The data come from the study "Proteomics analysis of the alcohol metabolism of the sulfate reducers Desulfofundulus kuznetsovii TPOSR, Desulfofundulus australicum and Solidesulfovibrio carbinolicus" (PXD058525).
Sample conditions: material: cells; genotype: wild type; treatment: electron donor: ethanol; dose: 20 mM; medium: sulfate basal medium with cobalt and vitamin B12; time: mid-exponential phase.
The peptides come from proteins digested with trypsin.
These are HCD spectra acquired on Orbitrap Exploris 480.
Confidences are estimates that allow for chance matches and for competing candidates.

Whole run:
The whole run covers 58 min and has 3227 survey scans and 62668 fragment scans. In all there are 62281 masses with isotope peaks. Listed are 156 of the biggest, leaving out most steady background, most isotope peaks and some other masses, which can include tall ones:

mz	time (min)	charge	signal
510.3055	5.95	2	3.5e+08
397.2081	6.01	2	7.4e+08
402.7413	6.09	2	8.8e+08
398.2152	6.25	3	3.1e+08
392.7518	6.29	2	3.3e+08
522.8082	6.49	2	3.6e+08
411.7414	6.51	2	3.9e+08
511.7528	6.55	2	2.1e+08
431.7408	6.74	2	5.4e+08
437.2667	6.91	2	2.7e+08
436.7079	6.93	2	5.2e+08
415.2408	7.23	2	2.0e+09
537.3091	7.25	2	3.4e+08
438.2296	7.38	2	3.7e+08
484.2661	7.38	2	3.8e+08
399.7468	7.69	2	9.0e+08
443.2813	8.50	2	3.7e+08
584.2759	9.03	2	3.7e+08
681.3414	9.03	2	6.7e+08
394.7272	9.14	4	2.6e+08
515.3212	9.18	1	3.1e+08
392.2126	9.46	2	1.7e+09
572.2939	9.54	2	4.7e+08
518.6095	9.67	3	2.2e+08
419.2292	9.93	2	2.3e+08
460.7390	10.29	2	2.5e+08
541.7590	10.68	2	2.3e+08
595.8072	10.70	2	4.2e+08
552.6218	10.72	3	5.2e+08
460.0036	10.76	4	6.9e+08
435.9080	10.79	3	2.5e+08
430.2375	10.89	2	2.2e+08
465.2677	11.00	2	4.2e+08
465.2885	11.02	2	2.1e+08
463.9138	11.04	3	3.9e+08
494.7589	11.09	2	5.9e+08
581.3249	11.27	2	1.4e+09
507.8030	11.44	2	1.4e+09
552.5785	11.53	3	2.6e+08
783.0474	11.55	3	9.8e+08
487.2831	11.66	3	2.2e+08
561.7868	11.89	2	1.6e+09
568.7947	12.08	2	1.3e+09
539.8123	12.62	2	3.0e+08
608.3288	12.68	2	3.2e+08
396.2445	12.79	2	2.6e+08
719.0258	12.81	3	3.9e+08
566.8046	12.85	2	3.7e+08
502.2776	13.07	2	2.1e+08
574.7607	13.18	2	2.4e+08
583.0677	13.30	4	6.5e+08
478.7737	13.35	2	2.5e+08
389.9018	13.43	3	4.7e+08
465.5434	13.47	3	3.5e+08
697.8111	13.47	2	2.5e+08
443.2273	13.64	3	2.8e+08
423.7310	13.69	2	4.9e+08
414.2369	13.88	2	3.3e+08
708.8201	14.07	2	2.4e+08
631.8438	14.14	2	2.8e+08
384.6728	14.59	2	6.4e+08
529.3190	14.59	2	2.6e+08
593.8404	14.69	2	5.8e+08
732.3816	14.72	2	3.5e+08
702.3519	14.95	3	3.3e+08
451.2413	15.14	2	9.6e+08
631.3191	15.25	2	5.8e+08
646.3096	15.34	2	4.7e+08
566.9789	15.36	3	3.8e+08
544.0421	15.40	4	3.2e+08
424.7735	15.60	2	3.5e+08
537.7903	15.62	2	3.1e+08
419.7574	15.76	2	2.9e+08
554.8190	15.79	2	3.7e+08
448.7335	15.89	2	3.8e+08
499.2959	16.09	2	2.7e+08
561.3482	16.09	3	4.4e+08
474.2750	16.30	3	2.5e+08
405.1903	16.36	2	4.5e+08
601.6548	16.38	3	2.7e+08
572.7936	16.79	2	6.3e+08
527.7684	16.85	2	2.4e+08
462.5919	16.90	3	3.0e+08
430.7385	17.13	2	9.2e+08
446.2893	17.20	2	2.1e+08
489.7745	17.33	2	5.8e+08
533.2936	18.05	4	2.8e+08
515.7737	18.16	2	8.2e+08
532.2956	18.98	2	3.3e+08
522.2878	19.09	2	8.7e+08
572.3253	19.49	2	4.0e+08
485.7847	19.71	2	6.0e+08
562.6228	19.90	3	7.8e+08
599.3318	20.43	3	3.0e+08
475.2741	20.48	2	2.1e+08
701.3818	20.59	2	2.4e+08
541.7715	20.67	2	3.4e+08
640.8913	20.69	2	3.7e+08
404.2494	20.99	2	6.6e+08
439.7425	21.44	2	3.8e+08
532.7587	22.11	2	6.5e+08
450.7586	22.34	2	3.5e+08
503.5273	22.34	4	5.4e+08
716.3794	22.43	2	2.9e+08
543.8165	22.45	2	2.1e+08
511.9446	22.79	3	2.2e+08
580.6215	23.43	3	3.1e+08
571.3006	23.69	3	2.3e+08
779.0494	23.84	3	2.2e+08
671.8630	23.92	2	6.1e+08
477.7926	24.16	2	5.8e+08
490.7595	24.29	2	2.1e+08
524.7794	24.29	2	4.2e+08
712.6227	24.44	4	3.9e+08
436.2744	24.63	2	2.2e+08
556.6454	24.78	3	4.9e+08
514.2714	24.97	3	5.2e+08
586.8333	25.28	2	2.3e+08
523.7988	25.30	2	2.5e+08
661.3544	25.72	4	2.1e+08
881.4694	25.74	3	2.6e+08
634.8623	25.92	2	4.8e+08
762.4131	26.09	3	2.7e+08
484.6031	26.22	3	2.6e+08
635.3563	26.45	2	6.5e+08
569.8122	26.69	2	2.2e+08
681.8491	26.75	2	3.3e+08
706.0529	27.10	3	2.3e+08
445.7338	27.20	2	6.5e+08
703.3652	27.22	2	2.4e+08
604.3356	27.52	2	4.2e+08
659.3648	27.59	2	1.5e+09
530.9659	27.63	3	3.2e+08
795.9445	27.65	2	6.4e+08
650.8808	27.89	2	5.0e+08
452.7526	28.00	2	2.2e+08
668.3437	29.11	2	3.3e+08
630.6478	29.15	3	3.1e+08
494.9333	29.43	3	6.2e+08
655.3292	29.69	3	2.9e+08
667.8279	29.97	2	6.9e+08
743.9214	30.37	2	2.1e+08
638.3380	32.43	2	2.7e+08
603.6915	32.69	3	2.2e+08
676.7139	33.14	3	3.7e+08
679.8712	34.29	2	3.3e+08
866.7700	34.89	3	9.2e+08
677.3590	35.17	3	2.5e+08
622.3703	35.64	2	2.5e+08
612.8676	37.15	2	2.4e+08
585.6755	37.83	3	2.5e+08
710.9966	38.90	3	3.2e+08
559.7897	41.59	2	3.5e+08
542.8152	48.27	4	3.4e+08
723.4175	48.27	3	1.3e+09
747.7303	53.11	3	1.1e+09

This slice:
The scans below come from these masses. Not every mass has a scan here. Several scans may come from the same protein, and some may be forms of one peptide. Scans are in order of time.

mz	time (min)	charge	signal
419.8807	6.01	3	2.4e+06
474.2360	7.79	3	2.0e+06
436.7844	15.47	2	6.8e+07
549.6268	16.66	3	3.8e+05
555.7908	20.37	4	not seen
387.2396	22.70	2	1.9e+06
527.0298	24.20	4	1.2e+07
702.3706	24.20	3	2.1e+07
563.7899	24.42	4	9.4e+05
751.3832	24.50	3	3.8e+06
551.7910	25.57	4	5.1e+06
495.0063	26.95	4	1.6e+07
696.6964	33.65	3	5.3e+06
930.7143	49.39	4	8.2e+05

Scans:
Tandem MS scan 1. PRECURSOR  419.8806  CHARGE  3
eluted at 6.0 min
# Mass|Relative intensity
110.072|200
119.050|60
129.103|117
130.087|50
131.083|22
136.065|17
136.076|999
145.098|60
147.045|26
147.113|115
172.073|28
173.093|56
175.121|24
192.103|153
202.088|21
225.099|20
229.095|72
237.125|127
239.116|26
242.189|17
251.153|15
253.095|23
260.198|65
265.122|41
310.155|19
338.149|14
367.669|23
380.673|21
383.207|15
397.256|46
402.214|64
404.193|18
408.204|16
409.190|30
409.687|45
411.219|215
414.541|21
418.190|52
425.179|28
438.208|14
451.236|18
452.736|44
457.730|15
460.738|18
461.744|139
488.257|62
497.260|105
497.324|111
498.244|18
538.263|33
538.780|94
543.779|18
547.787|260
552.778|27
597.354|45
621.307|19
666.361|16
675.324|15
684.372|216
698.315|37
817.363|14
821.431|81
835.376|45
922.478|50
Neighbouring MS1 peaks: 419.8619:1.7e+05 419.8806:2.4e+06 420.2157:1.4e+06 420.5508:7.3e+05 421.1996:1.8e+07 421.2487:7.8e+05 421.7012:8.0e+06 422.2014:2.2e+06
Candidates: {"YTATHSAEHLK": "99%"}
Protein: Small ribosomal subunit protein bS18 (rpsR, A0A4P6HMZ9, Solidesulfovibrio carbinolicus)
Assignments: imm. Y = 136.08 | y10++ = 547.79 | y6 = 684.37 | y7++ = 411.22 | imm. H = 110.07 | y8++ = 461.74 | a2 = 237.13 | y1-H2O = 129.10 | y1 = 147.11 | y9++ = 497.26 | y10-H2O++ = 538.78 | y7 = 821.43 | y2 = 260.20 | y7-H2O++ = 402.21 | y9-H2O++ = 488.26 | TA-CO internal = 145.10 | TA internal = 173.09 | y8 = 922.48 | y1-NH3 = 130.09 | y3 = 397.26 | y8-H2O++ = 452.74 | b2 = 265.12 | HSAE internal = 425.18 | TH internal = 239.12 | HS internal = 225.10 | ATH internal = 310.16 | y2-H2O = 242.19 | y6-H2O = 666.36 | HL internal = 251.15 | AEH internal = 338.15

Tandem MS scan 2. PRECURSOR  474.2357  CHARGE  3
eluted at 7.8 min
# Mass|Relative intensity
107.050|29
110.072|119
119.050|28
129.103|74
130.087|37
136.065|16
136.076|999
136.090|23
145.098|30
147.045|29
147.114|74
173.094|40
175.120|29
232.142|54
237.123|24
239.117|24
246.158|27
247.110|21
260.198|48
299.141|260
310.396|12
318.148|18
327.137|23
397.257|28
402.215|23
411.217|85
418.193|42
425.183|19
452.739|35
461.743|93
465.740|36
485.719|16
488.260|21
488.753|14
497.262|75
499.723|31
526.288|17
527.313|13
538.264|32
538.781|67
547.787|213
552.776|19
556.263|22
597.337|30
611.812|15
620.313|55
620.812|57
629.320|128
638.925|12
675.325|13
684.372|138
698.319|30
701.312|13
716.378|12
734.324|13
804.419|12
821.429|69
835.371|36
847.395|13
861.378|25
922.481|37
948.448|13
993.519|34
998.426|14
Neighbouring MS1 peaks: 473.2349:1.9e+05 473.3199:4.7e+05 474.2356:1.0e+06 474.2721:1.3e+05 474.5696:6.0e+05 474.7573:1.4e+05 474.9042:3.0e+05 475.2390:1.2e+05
Relative to scan 1, the neutral mass is about 163.07 Da heavier. Shared peaks include that scan's y3, y6, y7, y7++, y8, y8++, y9++ and y10++.
Candidates: {"YYTATHSAEHLK": "99%"}
Protein: Small ribosomal subunit protein bS18 (rpsR, A0A4P6HMZ9, Solidesulfovibrio carbinolicus)
Assignments: imm. Y = 136.08 | a2 = 299.14 | y10++ = 547.79 | y6 = 684.37 | y11++ = 629.32 | imm. H = 110.07 | y8++ = 461.74 | y7++ = 411.22 | y9++ = 497.26 | y1-H2O = 129.10 | y1 = 147.11 | y7 = 821.43 | y10-H2O++ = 538.78 | y11-H2O++ iso1 = 620.81 | y11-H2O++ = 620.31 | y2 = 260.20 | TA internal = 173.09 | y8 = 922.48 | y1-NH3 = 130.09 | y8-H2O++ = 452.74 | y9 = 993.52 | TA-CO internal = 145.10 | y5 = 597.34 | y3 = 397.26 | TH internal = 239.12 | b2 = 327.14 | y7-H2O++ = 402.22 | y9-H2O++ = 488.26 | HSAE internal = 425.18 | y9-NH3++ = 488.75

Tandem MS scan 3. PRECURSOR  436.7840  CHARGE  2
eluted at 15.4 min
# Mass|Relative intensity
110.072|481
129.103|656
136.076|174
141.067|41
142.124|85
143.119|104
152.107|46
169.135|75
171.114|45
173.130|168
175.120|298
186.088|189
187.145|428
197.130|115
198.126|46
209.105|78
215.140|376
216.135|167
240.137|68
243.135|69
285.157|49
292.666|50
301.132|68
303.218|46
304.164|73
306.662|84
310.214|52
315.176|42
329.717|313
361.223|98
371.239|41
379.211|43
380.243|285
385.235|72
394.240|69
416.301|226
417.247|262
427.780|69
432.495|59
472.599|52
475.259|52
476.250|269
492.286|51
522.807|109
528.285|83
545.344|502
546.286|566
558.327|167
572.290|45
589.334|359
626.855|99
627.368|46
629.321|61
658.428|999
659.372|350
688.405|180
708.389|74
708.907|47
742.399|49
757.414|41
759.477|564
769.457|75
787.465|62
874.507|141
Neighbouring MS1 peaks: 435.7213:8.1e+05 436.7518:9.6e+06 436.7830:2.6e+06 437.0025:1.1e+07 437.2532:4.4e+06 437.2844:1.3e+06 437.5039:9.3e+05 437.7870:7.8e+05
Candidates: {"LTLEIKR": "99%"}
Protein: Small ribosomal subunit protein bS18 (rpsR, A0A4P6HMZ9, Solidesulfovibrio carbinolicus)
Assignments: y5 = 658.43 | y6 = 759.48 | y4 = 545.34 | a2 = 187.15 | b2 = 215.14 | y5++ = 329.72 | y1 = 175.12 | y6++ = 380.24 | y3 = 416.30 | b2-H2O = 197.13 | parent-H2O++ = 427.78 | LE internal = 243.14 | b3-H2O = 310.21 | y2 = 303.22 | y6-H2O++ = 371.24
Likely interfering peptide: KSLYHAGISKIEIER (4+, m/z 436.75): b2 = 216.14 | y2 = 304.16 | y3 = 417.25 | b4 = 492.29 | y5 = 659.37 | y7 = 874.51

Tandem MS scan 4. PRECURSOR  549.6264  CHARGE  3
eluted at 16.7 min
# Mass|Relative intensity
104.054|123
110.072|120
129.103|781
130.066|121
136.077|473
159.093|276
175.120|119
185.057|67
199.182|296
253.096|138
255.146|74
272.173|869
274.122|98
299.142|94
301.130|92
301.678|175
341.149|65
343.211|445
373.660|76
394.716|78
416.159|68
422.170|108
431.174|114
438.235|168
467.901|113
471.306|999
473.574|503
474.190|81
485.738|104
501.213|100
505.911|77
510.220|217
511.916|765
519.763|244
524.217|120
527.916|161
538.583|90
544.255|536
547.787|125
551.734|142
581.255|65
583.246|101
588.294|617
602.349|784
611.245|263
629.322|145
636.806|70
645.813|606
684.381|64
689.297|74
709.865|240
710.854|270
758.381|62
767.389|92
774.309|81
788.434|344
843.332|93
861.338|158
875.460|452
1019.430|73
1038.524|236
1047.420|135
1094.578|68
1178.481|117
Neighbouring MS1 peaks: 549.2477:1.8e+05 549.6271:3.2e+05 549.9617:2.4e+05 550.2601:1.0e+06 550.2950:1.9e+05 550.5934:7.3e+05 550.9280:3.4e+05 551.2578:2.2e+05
Compared with scan 2, this peptide measures about 226.17 Da heavier. The peaks in common include scan 2's y6, y10++ and y11++.
Candidates: {"LLYYTATHSAEHLK": "65%"}
Protein: Small ribosomal subunit protein bS18 (rpsR, A0A4P6HMZ9, Solidesulfovibrio carbinolicus), if the peptide is right
Assignments: y1-H2O = 129.10 | imm. Y = 136.08 | a2 = 199.18 | y12++ = 710.85 | y11++ = 629.32 | y10++ = 547.79 | imm. H = 110.07 | y13++ = 767.39 | y4-NH3++ = 255.15 | y10 = 1094.58 | y6 = 684.38 | y13-H2O++ = 758.38

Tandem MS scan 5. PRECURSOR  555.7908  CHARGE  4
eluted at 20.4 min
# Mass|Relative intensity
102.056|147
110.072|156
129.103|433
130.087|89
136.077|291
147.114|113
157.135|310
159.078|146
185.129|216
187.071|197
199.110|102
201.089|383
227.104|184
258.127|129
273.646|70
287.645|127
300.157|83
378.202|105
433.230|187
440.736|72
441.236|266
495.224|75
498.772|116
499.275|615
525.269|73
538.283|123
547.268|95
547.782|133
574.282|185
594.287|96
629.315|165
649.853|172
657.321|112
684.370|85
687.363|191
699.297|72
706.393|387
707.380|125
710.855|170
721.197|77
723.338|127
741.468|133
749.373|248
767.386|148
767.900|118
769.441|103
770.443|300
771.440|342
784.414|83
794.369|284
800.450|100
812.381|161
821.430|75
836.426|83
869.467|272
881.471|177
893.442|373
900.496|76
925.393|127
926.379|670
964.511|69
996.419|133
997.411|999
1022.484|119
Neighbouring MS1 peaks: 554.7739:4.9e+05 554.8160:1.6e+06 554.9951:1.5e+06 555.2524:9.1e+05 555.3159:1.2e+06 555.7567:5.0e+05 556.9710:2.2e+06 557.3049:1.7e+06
Compared with scan 2, the neutral mass is about 799.45 Da heavier. The peaks in common include scan 2's y1, y6, y7, y10++ and y11++.
Candidates: {"ARQM[Oxidation]ALLYYTATHSAEHLK": "90%"}
Protein: Small ribosomal subunit protein bS18 (rpsR, A0A4P6HMZ9, Solidesulfovibrio carbinolicus)
Assignments: y1-H2O = 129.10 | imm. Y = 136.08 | b6 = 687.36 | b5 = 574.28 | y12++ = 710.86 | y11++ = 629.32 | imm. H = 110.07 | y13++ = 767.39 | imm. E = 102.06 | y10++ = 547.78 | b5++ = 287.65 | y1 = 147.11 | b7 = 800.45 | y1-NH3 = 130.09 | y6 = 684.37 | y7 = 821.43

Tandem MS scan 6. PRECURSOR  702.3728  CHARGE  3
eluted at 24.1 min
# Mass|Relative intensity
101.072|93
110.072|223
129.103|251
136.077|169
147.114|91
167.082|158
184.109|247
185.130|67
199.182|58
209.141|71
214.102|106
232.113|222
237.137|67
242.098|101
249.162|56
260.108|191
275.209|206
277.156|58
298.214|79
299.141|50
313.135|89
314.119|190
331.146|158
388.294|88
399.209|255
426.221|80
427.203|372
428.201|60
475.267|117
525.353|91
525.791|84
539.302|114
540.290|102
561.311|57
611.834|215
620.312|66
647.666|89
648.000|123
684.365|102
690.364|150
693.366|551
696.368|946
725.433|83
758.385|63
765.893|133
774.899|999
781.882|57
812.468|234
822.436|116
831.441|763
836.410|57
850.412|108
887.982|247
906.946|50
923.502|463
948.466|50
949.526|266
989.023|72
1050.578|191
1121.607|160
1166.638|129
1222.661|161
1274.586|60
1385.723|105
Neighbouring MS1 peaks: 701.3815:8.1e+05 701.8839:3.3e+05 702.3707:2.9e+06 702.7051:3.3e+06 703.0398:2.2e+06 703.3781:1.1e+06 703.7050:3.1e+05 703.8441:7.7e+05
Candidates: {"QMALLYYTATHSAEHLKK": "99%"}
Protein: Small ribosomal subunit protein bS18 (rpsR, A0A4P6HMZ9, Solidesulfovibrio carbinolicus)
Assignments: y13++ = 774.90 | parent-H2O+++ = 696.37 | y14++ = 831.44 | y12++ = 693.37 | y16++ = 923.50 | b4-NH3 = 427.20 | y8 = 949.53 | y1-H2O = 129.10 | y15++ = 887.98 | y7 = 812.47 | imm. H = 110.07 | a2 = 232.11 | y11++ = 611.83 | y2 = 275.21 | b2 = 260.11 | y9 = 1050.58 | b3-NH3 = 314.12 | imm. Y = 136.08 | y11 = 1222.66 | y10 = 1121.61 | b3 = 331.15 | y13-H2O++ = 765.89 | y8++ = 475.27 | y14-H2O++ = 822.44 | b5-H2O = 539.30 | y12 = 1385.72 | b5-NH3 = 540.29 | y12-H2O++ = 684.37 | b2-H2O = 242.10 | a1 = 101.07 | y4 = 525.35 | y1 = 147.11 | b3-H2O = 313.14 | y3 = 388.29 | y9++ = 525.79 | y6 = 725.43 | b4-H2O = 426.22 | ALL internal = 298.21 | y17++ = 989.02 | AL internal = 185.13 | LY internal = 277.16 | y10++ = 561.31 | LY-CO internal = 249.16 | b16-H2O++ = 906.95

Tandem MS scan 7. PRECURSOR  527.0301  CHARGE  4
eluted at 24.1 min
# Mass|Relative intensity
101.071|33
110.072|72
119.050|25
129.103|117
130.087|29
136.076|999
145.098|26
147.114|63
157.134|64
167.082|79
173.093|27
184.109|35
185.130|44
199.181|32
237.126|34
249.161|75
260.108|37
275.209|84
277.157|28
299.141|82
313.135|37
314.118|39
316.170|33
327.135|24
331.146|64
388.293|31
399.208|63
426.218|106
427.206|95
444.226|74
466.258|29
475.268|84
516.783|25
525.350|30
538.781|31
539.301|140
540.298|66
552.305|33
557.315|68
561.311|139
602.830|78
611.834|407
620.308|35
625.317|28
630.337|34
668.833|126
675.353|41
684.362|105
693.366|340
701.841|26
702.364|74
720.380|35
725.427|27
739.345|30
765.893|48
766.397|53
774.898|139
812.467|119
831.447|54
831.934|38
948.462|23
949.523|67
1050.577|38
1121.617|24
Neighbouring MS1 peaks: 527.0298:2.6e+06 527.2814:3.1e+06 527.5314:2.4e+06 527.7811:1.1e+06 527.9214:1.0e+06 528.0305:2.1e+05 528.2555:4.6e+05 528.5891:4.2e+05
The same neutral mass as scan 6, at another charge and at about the same time. Shared peaks include scan 6's y8++, y9, y10, y10++, y11++, y12++, y13++ and y14++.
Candidates: {"QMALLYYTATHSAEHLKK": "99%"}
Protein: Small ribosomal subunit protein bS18 (rpsR, A0A4P6HMZ9, Solidesulfovibrio carbinolicus)
Assignments: imm. Y = 136.08 | y11++ = 611.83 | y12++ = 693.37 | b5-H2O = 539.30 | y13++ = 774.90 | y10++ = 561.31 | y7 = 812.47 | y1-H2O = 129.10 | b4-H2O = 426.22 | y12-H2O++ = 684.36 | b4-NH3 = 427.21 | y8++ = 475.27 | y2 = 275.21 | YY-CO internal = 299.14 | y11-H2O++ = 602.83 | LY-CO internal = 249.16 | b6-H2O = 702.36 | b4 = 444.23 | imm. H = 110.07 | b5 = 557.32 | y8 = 949.52 | b3 = 331.15 | AL-CO internal = 157.13 | y1 = 147.11 | y14++ = 831.45 | y13-H2O++ iso1 = 766.40 | y13-H2O++ = 765.89 | AL internal = 185.13 | b3-NH3 = 314.12 | y9 = 1050.58 | b2 = 260.11 | b3-H2O = 313.14 | b6 = 720.38 | a1 = 101.07 | y10-H2O++ = 552.31 | MAL internal = 316.17 | y3 = 388.29 | y4 = 525.35 | y8-H2O++ = 466.26 | y1-NH3 = 130.09 | LY internal = 277.16 | y6 = 725.43 | TA internal = 173.09 | TA-CO internal = 145.10 | y9-H2O++ = 516.78 | YY internal = 327.14 | y10 = 1121.62

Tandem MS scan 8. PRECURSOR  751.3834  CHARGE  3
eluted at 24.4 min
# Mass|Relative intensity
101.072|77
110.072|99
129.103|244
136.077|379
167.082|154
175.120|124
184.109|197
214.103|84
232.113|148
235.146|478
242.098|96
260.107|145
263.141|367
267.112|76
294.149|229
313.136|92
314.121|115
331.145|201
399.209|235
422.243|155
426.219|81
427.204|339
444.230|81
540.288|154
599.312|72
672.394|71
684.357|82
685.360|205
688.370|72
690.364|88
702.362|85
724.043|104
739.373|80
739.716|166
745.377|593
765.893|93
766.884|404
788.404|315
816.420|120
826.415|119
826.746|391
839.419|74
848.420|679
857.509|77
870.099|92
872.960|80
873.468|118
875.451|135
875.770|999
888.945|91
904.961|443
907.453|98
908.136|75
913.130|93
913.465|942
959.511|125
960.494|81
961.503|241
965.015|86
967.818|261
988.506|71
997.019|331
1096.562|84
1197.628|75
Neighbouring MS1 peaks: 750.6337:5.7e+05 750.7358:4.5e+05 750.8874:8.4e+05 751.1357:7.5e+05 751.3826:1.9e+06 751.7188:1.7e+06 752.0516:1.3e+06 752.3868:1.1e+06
Against scan 6, the neutral mass is about 147.03 Da heavier. Shared peaks include that scan's b2 and b3. Shifted by that mass: that scan's y1 to 294.15 (y2 here), y2 to 422.24 (y3 here), y4 to 672.39 (y5 here), y7 to 959.51 (y8 here), y8 to 1096.56 (y9 here).
Candidates: {"QMALLYYTATHSAEHLKKM[Oxidation]": "99%"}
Protein: Small ribosomal subunit protein bS18 (rpsR, A0A4P6HMZ9, Solidesulfovibrio carbinolicus)
Assignments: y14++ = 848.42 | parent-H2O+++ = 745.38 | y15++ = 904.96 | y13++ = 766.88 | imm. Y = 136.08 | b4-NH3 = 427.20 | y17++ = 997.02 | y16++ = 961.50 | y2 = 294.15 | y12++ = 685.36 | b3 = 331.15 | y3 = 422.24 | b5-NH3 = 540.29 | a2 = 232.11 | b2 = 260.11 | y8 = 959.51 | y14-CH4SO++ = 816.42 | y15-CH4SO++ iso1 = 873.47 | b3-NH3 = 314.12 | imm. H = 110.07 | b16-NH3++ = 907.45 | b2-H2O = 242.10 | b3-H2O = 313.14 | b6-H2O = 702.36 | y9 = 1096.56 | b4 = 444.23 | b4-H2O = 426.22 | y15-CH4SO++ = 872.96 | a1 = 101.07 | EH internal = 267.11 | y10 = 1197.63 | y14-H2O++ = 839.42 | y10++ = 599.31 | y5 = 672.39 | y17-NH3++ = 988.51

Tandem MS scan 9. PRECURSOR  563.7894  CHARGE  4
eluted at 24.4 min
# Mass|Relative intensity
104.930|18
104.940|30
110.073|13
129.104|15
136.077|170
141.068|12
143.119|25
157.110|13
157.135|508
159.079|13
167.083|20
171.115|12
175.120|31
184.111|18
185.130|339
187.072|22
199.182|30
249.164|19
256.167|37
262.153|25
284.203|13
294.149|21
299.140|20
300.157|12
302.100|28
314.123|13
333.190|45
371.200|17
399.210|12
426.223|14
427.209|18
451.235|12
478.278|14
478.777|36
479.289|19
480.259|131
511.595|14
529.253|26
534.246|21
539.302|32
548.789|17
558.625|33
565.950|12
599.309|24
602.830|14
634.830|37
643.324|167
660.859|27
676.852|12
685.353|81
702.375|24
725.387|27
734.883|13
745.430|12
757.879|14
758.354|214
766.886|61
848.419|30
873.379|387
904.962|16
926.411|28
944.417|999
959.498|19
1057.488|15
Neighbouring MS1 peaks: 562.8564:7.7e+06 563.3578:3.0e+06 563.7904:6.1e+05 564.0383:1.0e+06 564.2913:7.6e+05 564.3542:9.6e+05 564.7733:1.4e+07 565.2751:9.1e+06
Same neutral mass as scan 8, in a different charge state and at about the same time. Shared peaks include scan 8's y2, y8, y10++, y12++, y13++, y14++ and y15++.
Candidates: {"QMALLYYTATHSAEHLKKM[Oxidation]": "99%"}
Protein: Small ribosomal subunit protein bS18 (rpsR, A0A4P6HMZ9, Solidesulfovibrio carbinolicus)
Assignments: imm. Y = 136.08 | y8++ = 480.26 | y12++ = 685.35 | y13++ = 766.89 | y11++ = 634.83 | b5-H2O = 539.30 | y14++ = 848.42 | b6-H2O = 702.38 | y10++ = 599.31 | y2 = 294.15 | y8 = 959.50 | b4-NH3 = 427.21 | y9++ = 548.79 | y15++ = 904.96 | y11-CH4SO++ = 602.83 | y13+++ = 511.60 | y13-H2O++ = 757.88 | b4-H2O = 426.22 | b3-NH3 = 314.12 | imm. H = 110.07 | y13-CH4SO++ = 734.88 | y14+++ = 565.95 | AEHL internal = 451.24 | y12-NH3++ = 676.85
Likely interfering peptide: ALADDYFASR (2+, m/z 564.77): y1 = 175.12 | b2 = 185.13 | b3 = 256.17 | y2 = 262.15 | y3 = 333.19 | y5 = 643.32 | y6 = 758.35 | y7 = 873.38 | y8 = 944.42

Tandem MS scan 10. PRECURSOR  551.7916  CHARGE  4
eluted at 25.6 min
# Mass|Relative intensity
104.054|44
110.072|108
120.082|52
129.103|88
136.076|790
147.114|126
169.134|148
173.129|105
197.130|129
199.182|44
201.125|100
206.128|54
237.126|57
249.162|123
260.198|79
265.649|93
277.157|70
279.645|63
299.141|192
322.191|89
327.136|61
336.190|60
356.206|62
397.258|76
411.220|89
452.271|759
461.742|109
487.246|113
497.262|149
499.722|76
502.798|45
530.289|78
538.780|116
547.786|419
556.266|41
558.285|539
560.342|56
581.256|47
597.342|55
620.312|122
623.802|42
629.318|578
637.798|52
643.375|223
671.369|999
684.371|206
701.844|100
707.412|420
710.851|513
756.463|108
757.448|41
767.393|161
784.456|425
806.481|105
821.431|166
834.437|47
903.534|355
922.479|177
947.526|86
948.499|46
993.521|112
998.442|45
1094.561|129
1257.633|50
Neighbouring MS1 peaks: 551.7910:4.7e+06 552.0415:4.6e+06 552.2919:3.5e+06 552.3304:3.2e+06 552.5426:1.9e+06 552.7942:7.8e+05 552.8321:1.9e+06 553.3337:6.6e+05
Against scan 5, this peptide measures about 16.00 Da lighter. Recurring here: that scan's y1, y6, y7, y10++, y11++, y12++ and y13++. Moved by the same mass, divided by the ion's charge: scan 5's b5 to 558.29, b5++ to 279.65, b6 to 671.37, b7 to 784.46.
Candidates: {"ARQMALLYYTATHSAEHLK": "99%"}
Protein: Small ribosomal subunit protein bS18 (rpsR, A0A4P6HMZ9, Solidesulfovibrio carbinolicus)
Assignments: b6 = 671.37 | imm. Y = 136.08 | y11++ = 629.32 | b5 = 558.29 | y12++ = 710.85 | b7 = 784.46 | y10++ = 547.79 | a6 = 643.38 | y6 = 684.37 | YY-CO internal = 299.14 | y8 = 922.48 | y7 = 821.43 | y13++ = 767.39 | y9++ = 497.26 | y10 = 1094.56 | y1 = 147.11 | LY-CO internal = 249.16 | y11-H2O++ = 620.31 | y10-H2O++ = 538.78 | b4 = 487.25 | y9 = 993.52 | y8++ = 461.74 | imm. H = 110.07 | a7 = 756.46 | y12-H2O++ = 701.84 | y7++ = 411.22 | y1-H2O = 129.10 | b8 = 947.53 | y2 = 260.20 | a5 = 530.29 | y3 = 397.26 | LY internal = 277.16 | b5++ = 279.65 | b3 = 356.21 | YY internal = 327.14 | b6++ = 336.19 | y5 = 597.34 | y11 = 1257.63 | imm. M = 104.05
Likely interfering peptide: VTPVFAASALK (2+, m/z 552.33): b2 = 201.13 | y6 = 560.34 | y7 = 707.41 | y8 = 806.48 | y9 = 903.53

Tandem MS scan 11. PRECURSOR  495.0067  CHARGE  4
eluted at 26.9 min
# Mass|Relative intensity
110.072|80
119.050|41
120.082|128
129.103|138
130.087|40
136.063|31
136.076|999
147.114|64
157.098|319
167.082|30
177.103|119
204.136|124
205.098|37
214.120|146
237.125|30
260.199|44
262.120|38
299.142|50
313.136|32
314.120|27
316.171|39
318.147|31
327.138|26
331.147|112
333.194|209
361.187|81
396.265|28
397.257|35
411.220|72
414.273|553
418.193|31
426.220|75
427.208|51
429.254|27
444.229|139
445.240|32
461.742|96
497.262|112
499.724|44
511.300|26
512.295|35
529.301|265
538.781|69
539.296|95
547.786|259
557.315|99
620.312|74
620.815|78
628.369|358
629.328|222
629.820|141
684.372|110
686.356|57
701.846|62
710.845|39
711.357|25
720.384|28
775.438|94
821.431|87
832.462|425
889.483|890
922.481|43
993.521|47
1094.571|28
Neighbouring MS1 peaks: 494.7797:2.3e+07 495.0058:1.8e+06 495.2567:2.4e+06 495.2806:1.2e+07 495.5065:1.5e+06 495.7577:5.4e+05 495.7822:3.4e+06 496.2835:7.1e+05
Relative to scan 7, this peptide measures about 128.09 Da lighter. Recurring here: scan 7's b3, b4, b5, b6 and y1. Shifted by that mass, divided by the ion's charge: that scan's y3 to 260.20 (y2 here), y4 to 397.26 (y3 here), y7 to 684.37 (y6 here), y8 to 821.43 (y7 here), y8++ to 411.22 (y7++ here).
Candidates: {"QMALLYYTATHSAEHLK": "99%"}
Protein: Small ribosomal subunit protein bS18 (rpsR, A0A4P6HMZ9, Solidesulfovibrio carbinolicus)
Assignments: imm. Y = 136.08 | y10++ = 547.79 | y11++ = 629.33 | b4 = 444.23 | y1-H2O = 129.10 | b3 = 331.15 | y9++ = 497.26 | y6 = 684.37 | b5 = 557.32 | y8++ = 461.74 | y7 = 821.43 | imm. H = 110.07 | y11-NH3++ = 620.82 | b4-H2O = 426.22 | y11-H2O++ = 620.31 | y7++ = 411.22 | y10-H2O++ = 538.78 | y1 = 147.11 | y12-H2O++ = 701.85 | b4-NH3 = 427.21 | y9 = 993.52 | y2 = 260.20 | y8 = 922.48 | y1-NH3 = 130.09 | MAL internal = 316.17 | y12++ = 710.85 | y3 = 397.26 | b3-H2O = 313.14 | y10 = 1094.57 | b6 = 720.38 | b3-NH3 = 314.12 | MALL internal = 429.25
Likely interfering peptide: VGGFVDPLGK (2+, m/z 494.78): b2 = 157.10 | y2 = 204.14 | b3 = 214.12 | b4 = 361.19 | y4 = 414.27 | y5 = 529.30 | y6 = 628.37 | y7 = 775.44 | y8 = 832.46 | y9 = 889.48

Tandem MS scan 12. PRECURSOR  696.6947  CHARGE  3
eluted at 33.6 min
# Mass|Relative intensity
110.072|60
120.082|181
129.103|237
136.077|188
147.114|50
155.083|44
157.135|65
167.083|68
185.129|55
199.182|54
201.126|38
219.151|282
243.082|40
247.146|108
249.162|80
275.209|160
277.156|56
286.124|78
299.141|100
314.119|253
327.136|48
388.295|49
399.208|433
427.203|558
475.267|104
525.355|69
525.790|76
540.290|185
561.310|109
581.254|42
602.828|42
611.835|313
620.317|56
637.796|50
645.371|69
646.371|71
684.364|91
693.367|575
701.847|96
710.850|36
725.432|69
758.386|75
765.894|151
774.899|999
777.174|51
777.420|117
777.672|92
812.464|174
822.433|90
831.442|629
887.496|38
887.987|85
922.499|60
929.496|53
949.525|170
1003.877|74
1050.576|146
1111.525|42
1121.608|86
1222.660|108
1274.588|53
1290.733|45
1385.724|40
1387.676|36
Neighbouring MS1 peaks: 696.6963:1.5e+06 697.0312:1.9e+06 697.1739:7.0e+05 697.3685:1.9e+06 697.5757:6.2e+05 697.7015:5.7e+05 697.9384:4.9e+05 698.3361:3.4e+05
Against scan 7, this peptide measures about 17.03 Da lighter. Shared peaks include that scan's y8++, y9, y10, y10++, y11++, y12++, y13++ and y14++. Shifted by that mass: that scan's b2 to 243.08, b3 to 314.12, b4 to 427.20, b5 to 540.29.
Candidates: {"[Gln->pyro-Glu]-QMALLYYTATHSAEHLKK": "99%"}
Protein: Small ribosomal subunit protein bS18 (rpsR, A0A4P6HMZ9, Solidesulfovibrio carbinolicus)
Assignments: y13++ = 774.90 | y14++ = 831.44 | y12++ = 693.37 | b4 = 427.20 | a4 = 399.21 | y11++ = 611.84 | b3 = 314.12 | y1-H2O = 129.10 | imm. Y = 136.08 | b5 = 540.29 | y7 = 812.46 | y8 = 949.53 | y2 = 275.21 | y13-H2O++ = 765.89 | y9 = 1050.58 | y10++ = 561.31 | y11 = 1222.66 | y8++ = 475.27 | YY-CO internal = 299.14 | y12-H2O++ = 684.36 | y14-H2O++ = 822.43 | y10 = 1121.61 | y15++ = 887.99 | LY-CO internal = 249.16 | a3 = 286.12 | y9++ = 525.79 | y4 = 525.36 | y6 = 725.43 | AL-CO internal = 157.14 | imm. H = 110.07 | LY internal = 277.16 | AL internal = 185.13 | y1 = 147.11 | y3 = 388.30 | YY internal = 327.14 | y11-H2O++ = 602.83 | y12 = 1385.72 | b2 = 243.08

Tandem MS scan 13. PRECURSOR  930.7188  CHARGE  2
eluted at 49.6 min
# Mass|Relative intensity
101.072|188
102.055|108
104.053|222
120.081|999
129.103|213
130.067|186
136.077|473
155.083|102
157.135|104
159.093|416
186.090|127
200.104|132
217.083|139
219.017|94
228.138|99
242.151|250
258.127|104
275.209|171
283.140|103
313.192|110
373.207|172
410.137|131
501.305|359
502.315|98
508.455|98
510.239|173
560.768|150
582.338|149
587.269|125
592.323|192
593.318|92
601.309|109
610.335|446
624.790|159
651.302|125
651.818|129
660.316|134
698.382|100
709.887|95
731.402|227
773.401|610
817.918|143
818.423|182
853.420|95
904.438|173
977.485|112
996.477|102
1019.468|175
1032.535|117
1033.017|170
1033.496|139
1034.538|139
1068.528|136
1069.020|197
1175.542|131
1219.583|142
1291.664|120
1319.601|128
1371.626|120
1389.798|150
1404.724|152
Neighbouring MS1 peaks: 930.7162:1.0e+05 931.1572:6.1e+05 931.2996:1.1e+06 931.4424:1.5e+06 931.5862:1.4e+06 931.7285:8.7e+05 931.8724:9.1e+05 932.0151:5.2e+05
Candidates: no reliable match

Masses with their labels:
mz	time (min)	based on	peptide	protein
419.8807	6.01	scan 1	YTATHSAEHLK	rpsR
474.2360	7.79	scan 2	YYTATHSAEHLK	rpsR
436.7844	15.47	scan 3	LTLEIKR	rpsR
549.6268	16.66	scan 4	LLYYTATHSAEHLK (uncertain)	rpsR, if the peptide is right
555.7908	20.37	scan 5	ARQM[Oxidation]ALLYYTATHSAEHLK	rpsR
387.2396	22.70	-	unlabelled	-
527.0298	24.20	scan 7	QMALLYYTATHSAEHLKK	rpsR
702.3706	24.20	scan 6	QMALLYYTATHSAEHLKK	rpsR
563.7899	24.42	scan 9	QMALLYYTATHSAEHLKKM[Oxidation]	rpsR
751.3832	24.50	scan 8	QMALLYYTATHSAEHLKKM[Oxidation]	rpsR
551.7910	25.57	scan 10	ARQMALLYYTATHSAEHLK	rpsR
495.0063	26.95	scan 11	QMALLYYTATHSAEHLK	rpsR
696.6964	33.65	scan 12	[Gln->pyro-Glu]-QMALLYYTATHSAEHLKK	rpsR
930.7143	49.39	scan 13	unlabelled	-

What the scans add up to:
- Scans 1, 2, 3, 5, 6, 7, 8, 9, 10, 11 and 12: 7 peptides of Small ribosomal subunit protein bS18 (rpsR, A0A4P6HMZ9, Solidesulfovibrio carbinolicus). These scans cover residues 58-85 of its 85 residues. Scan 4 may belong here too.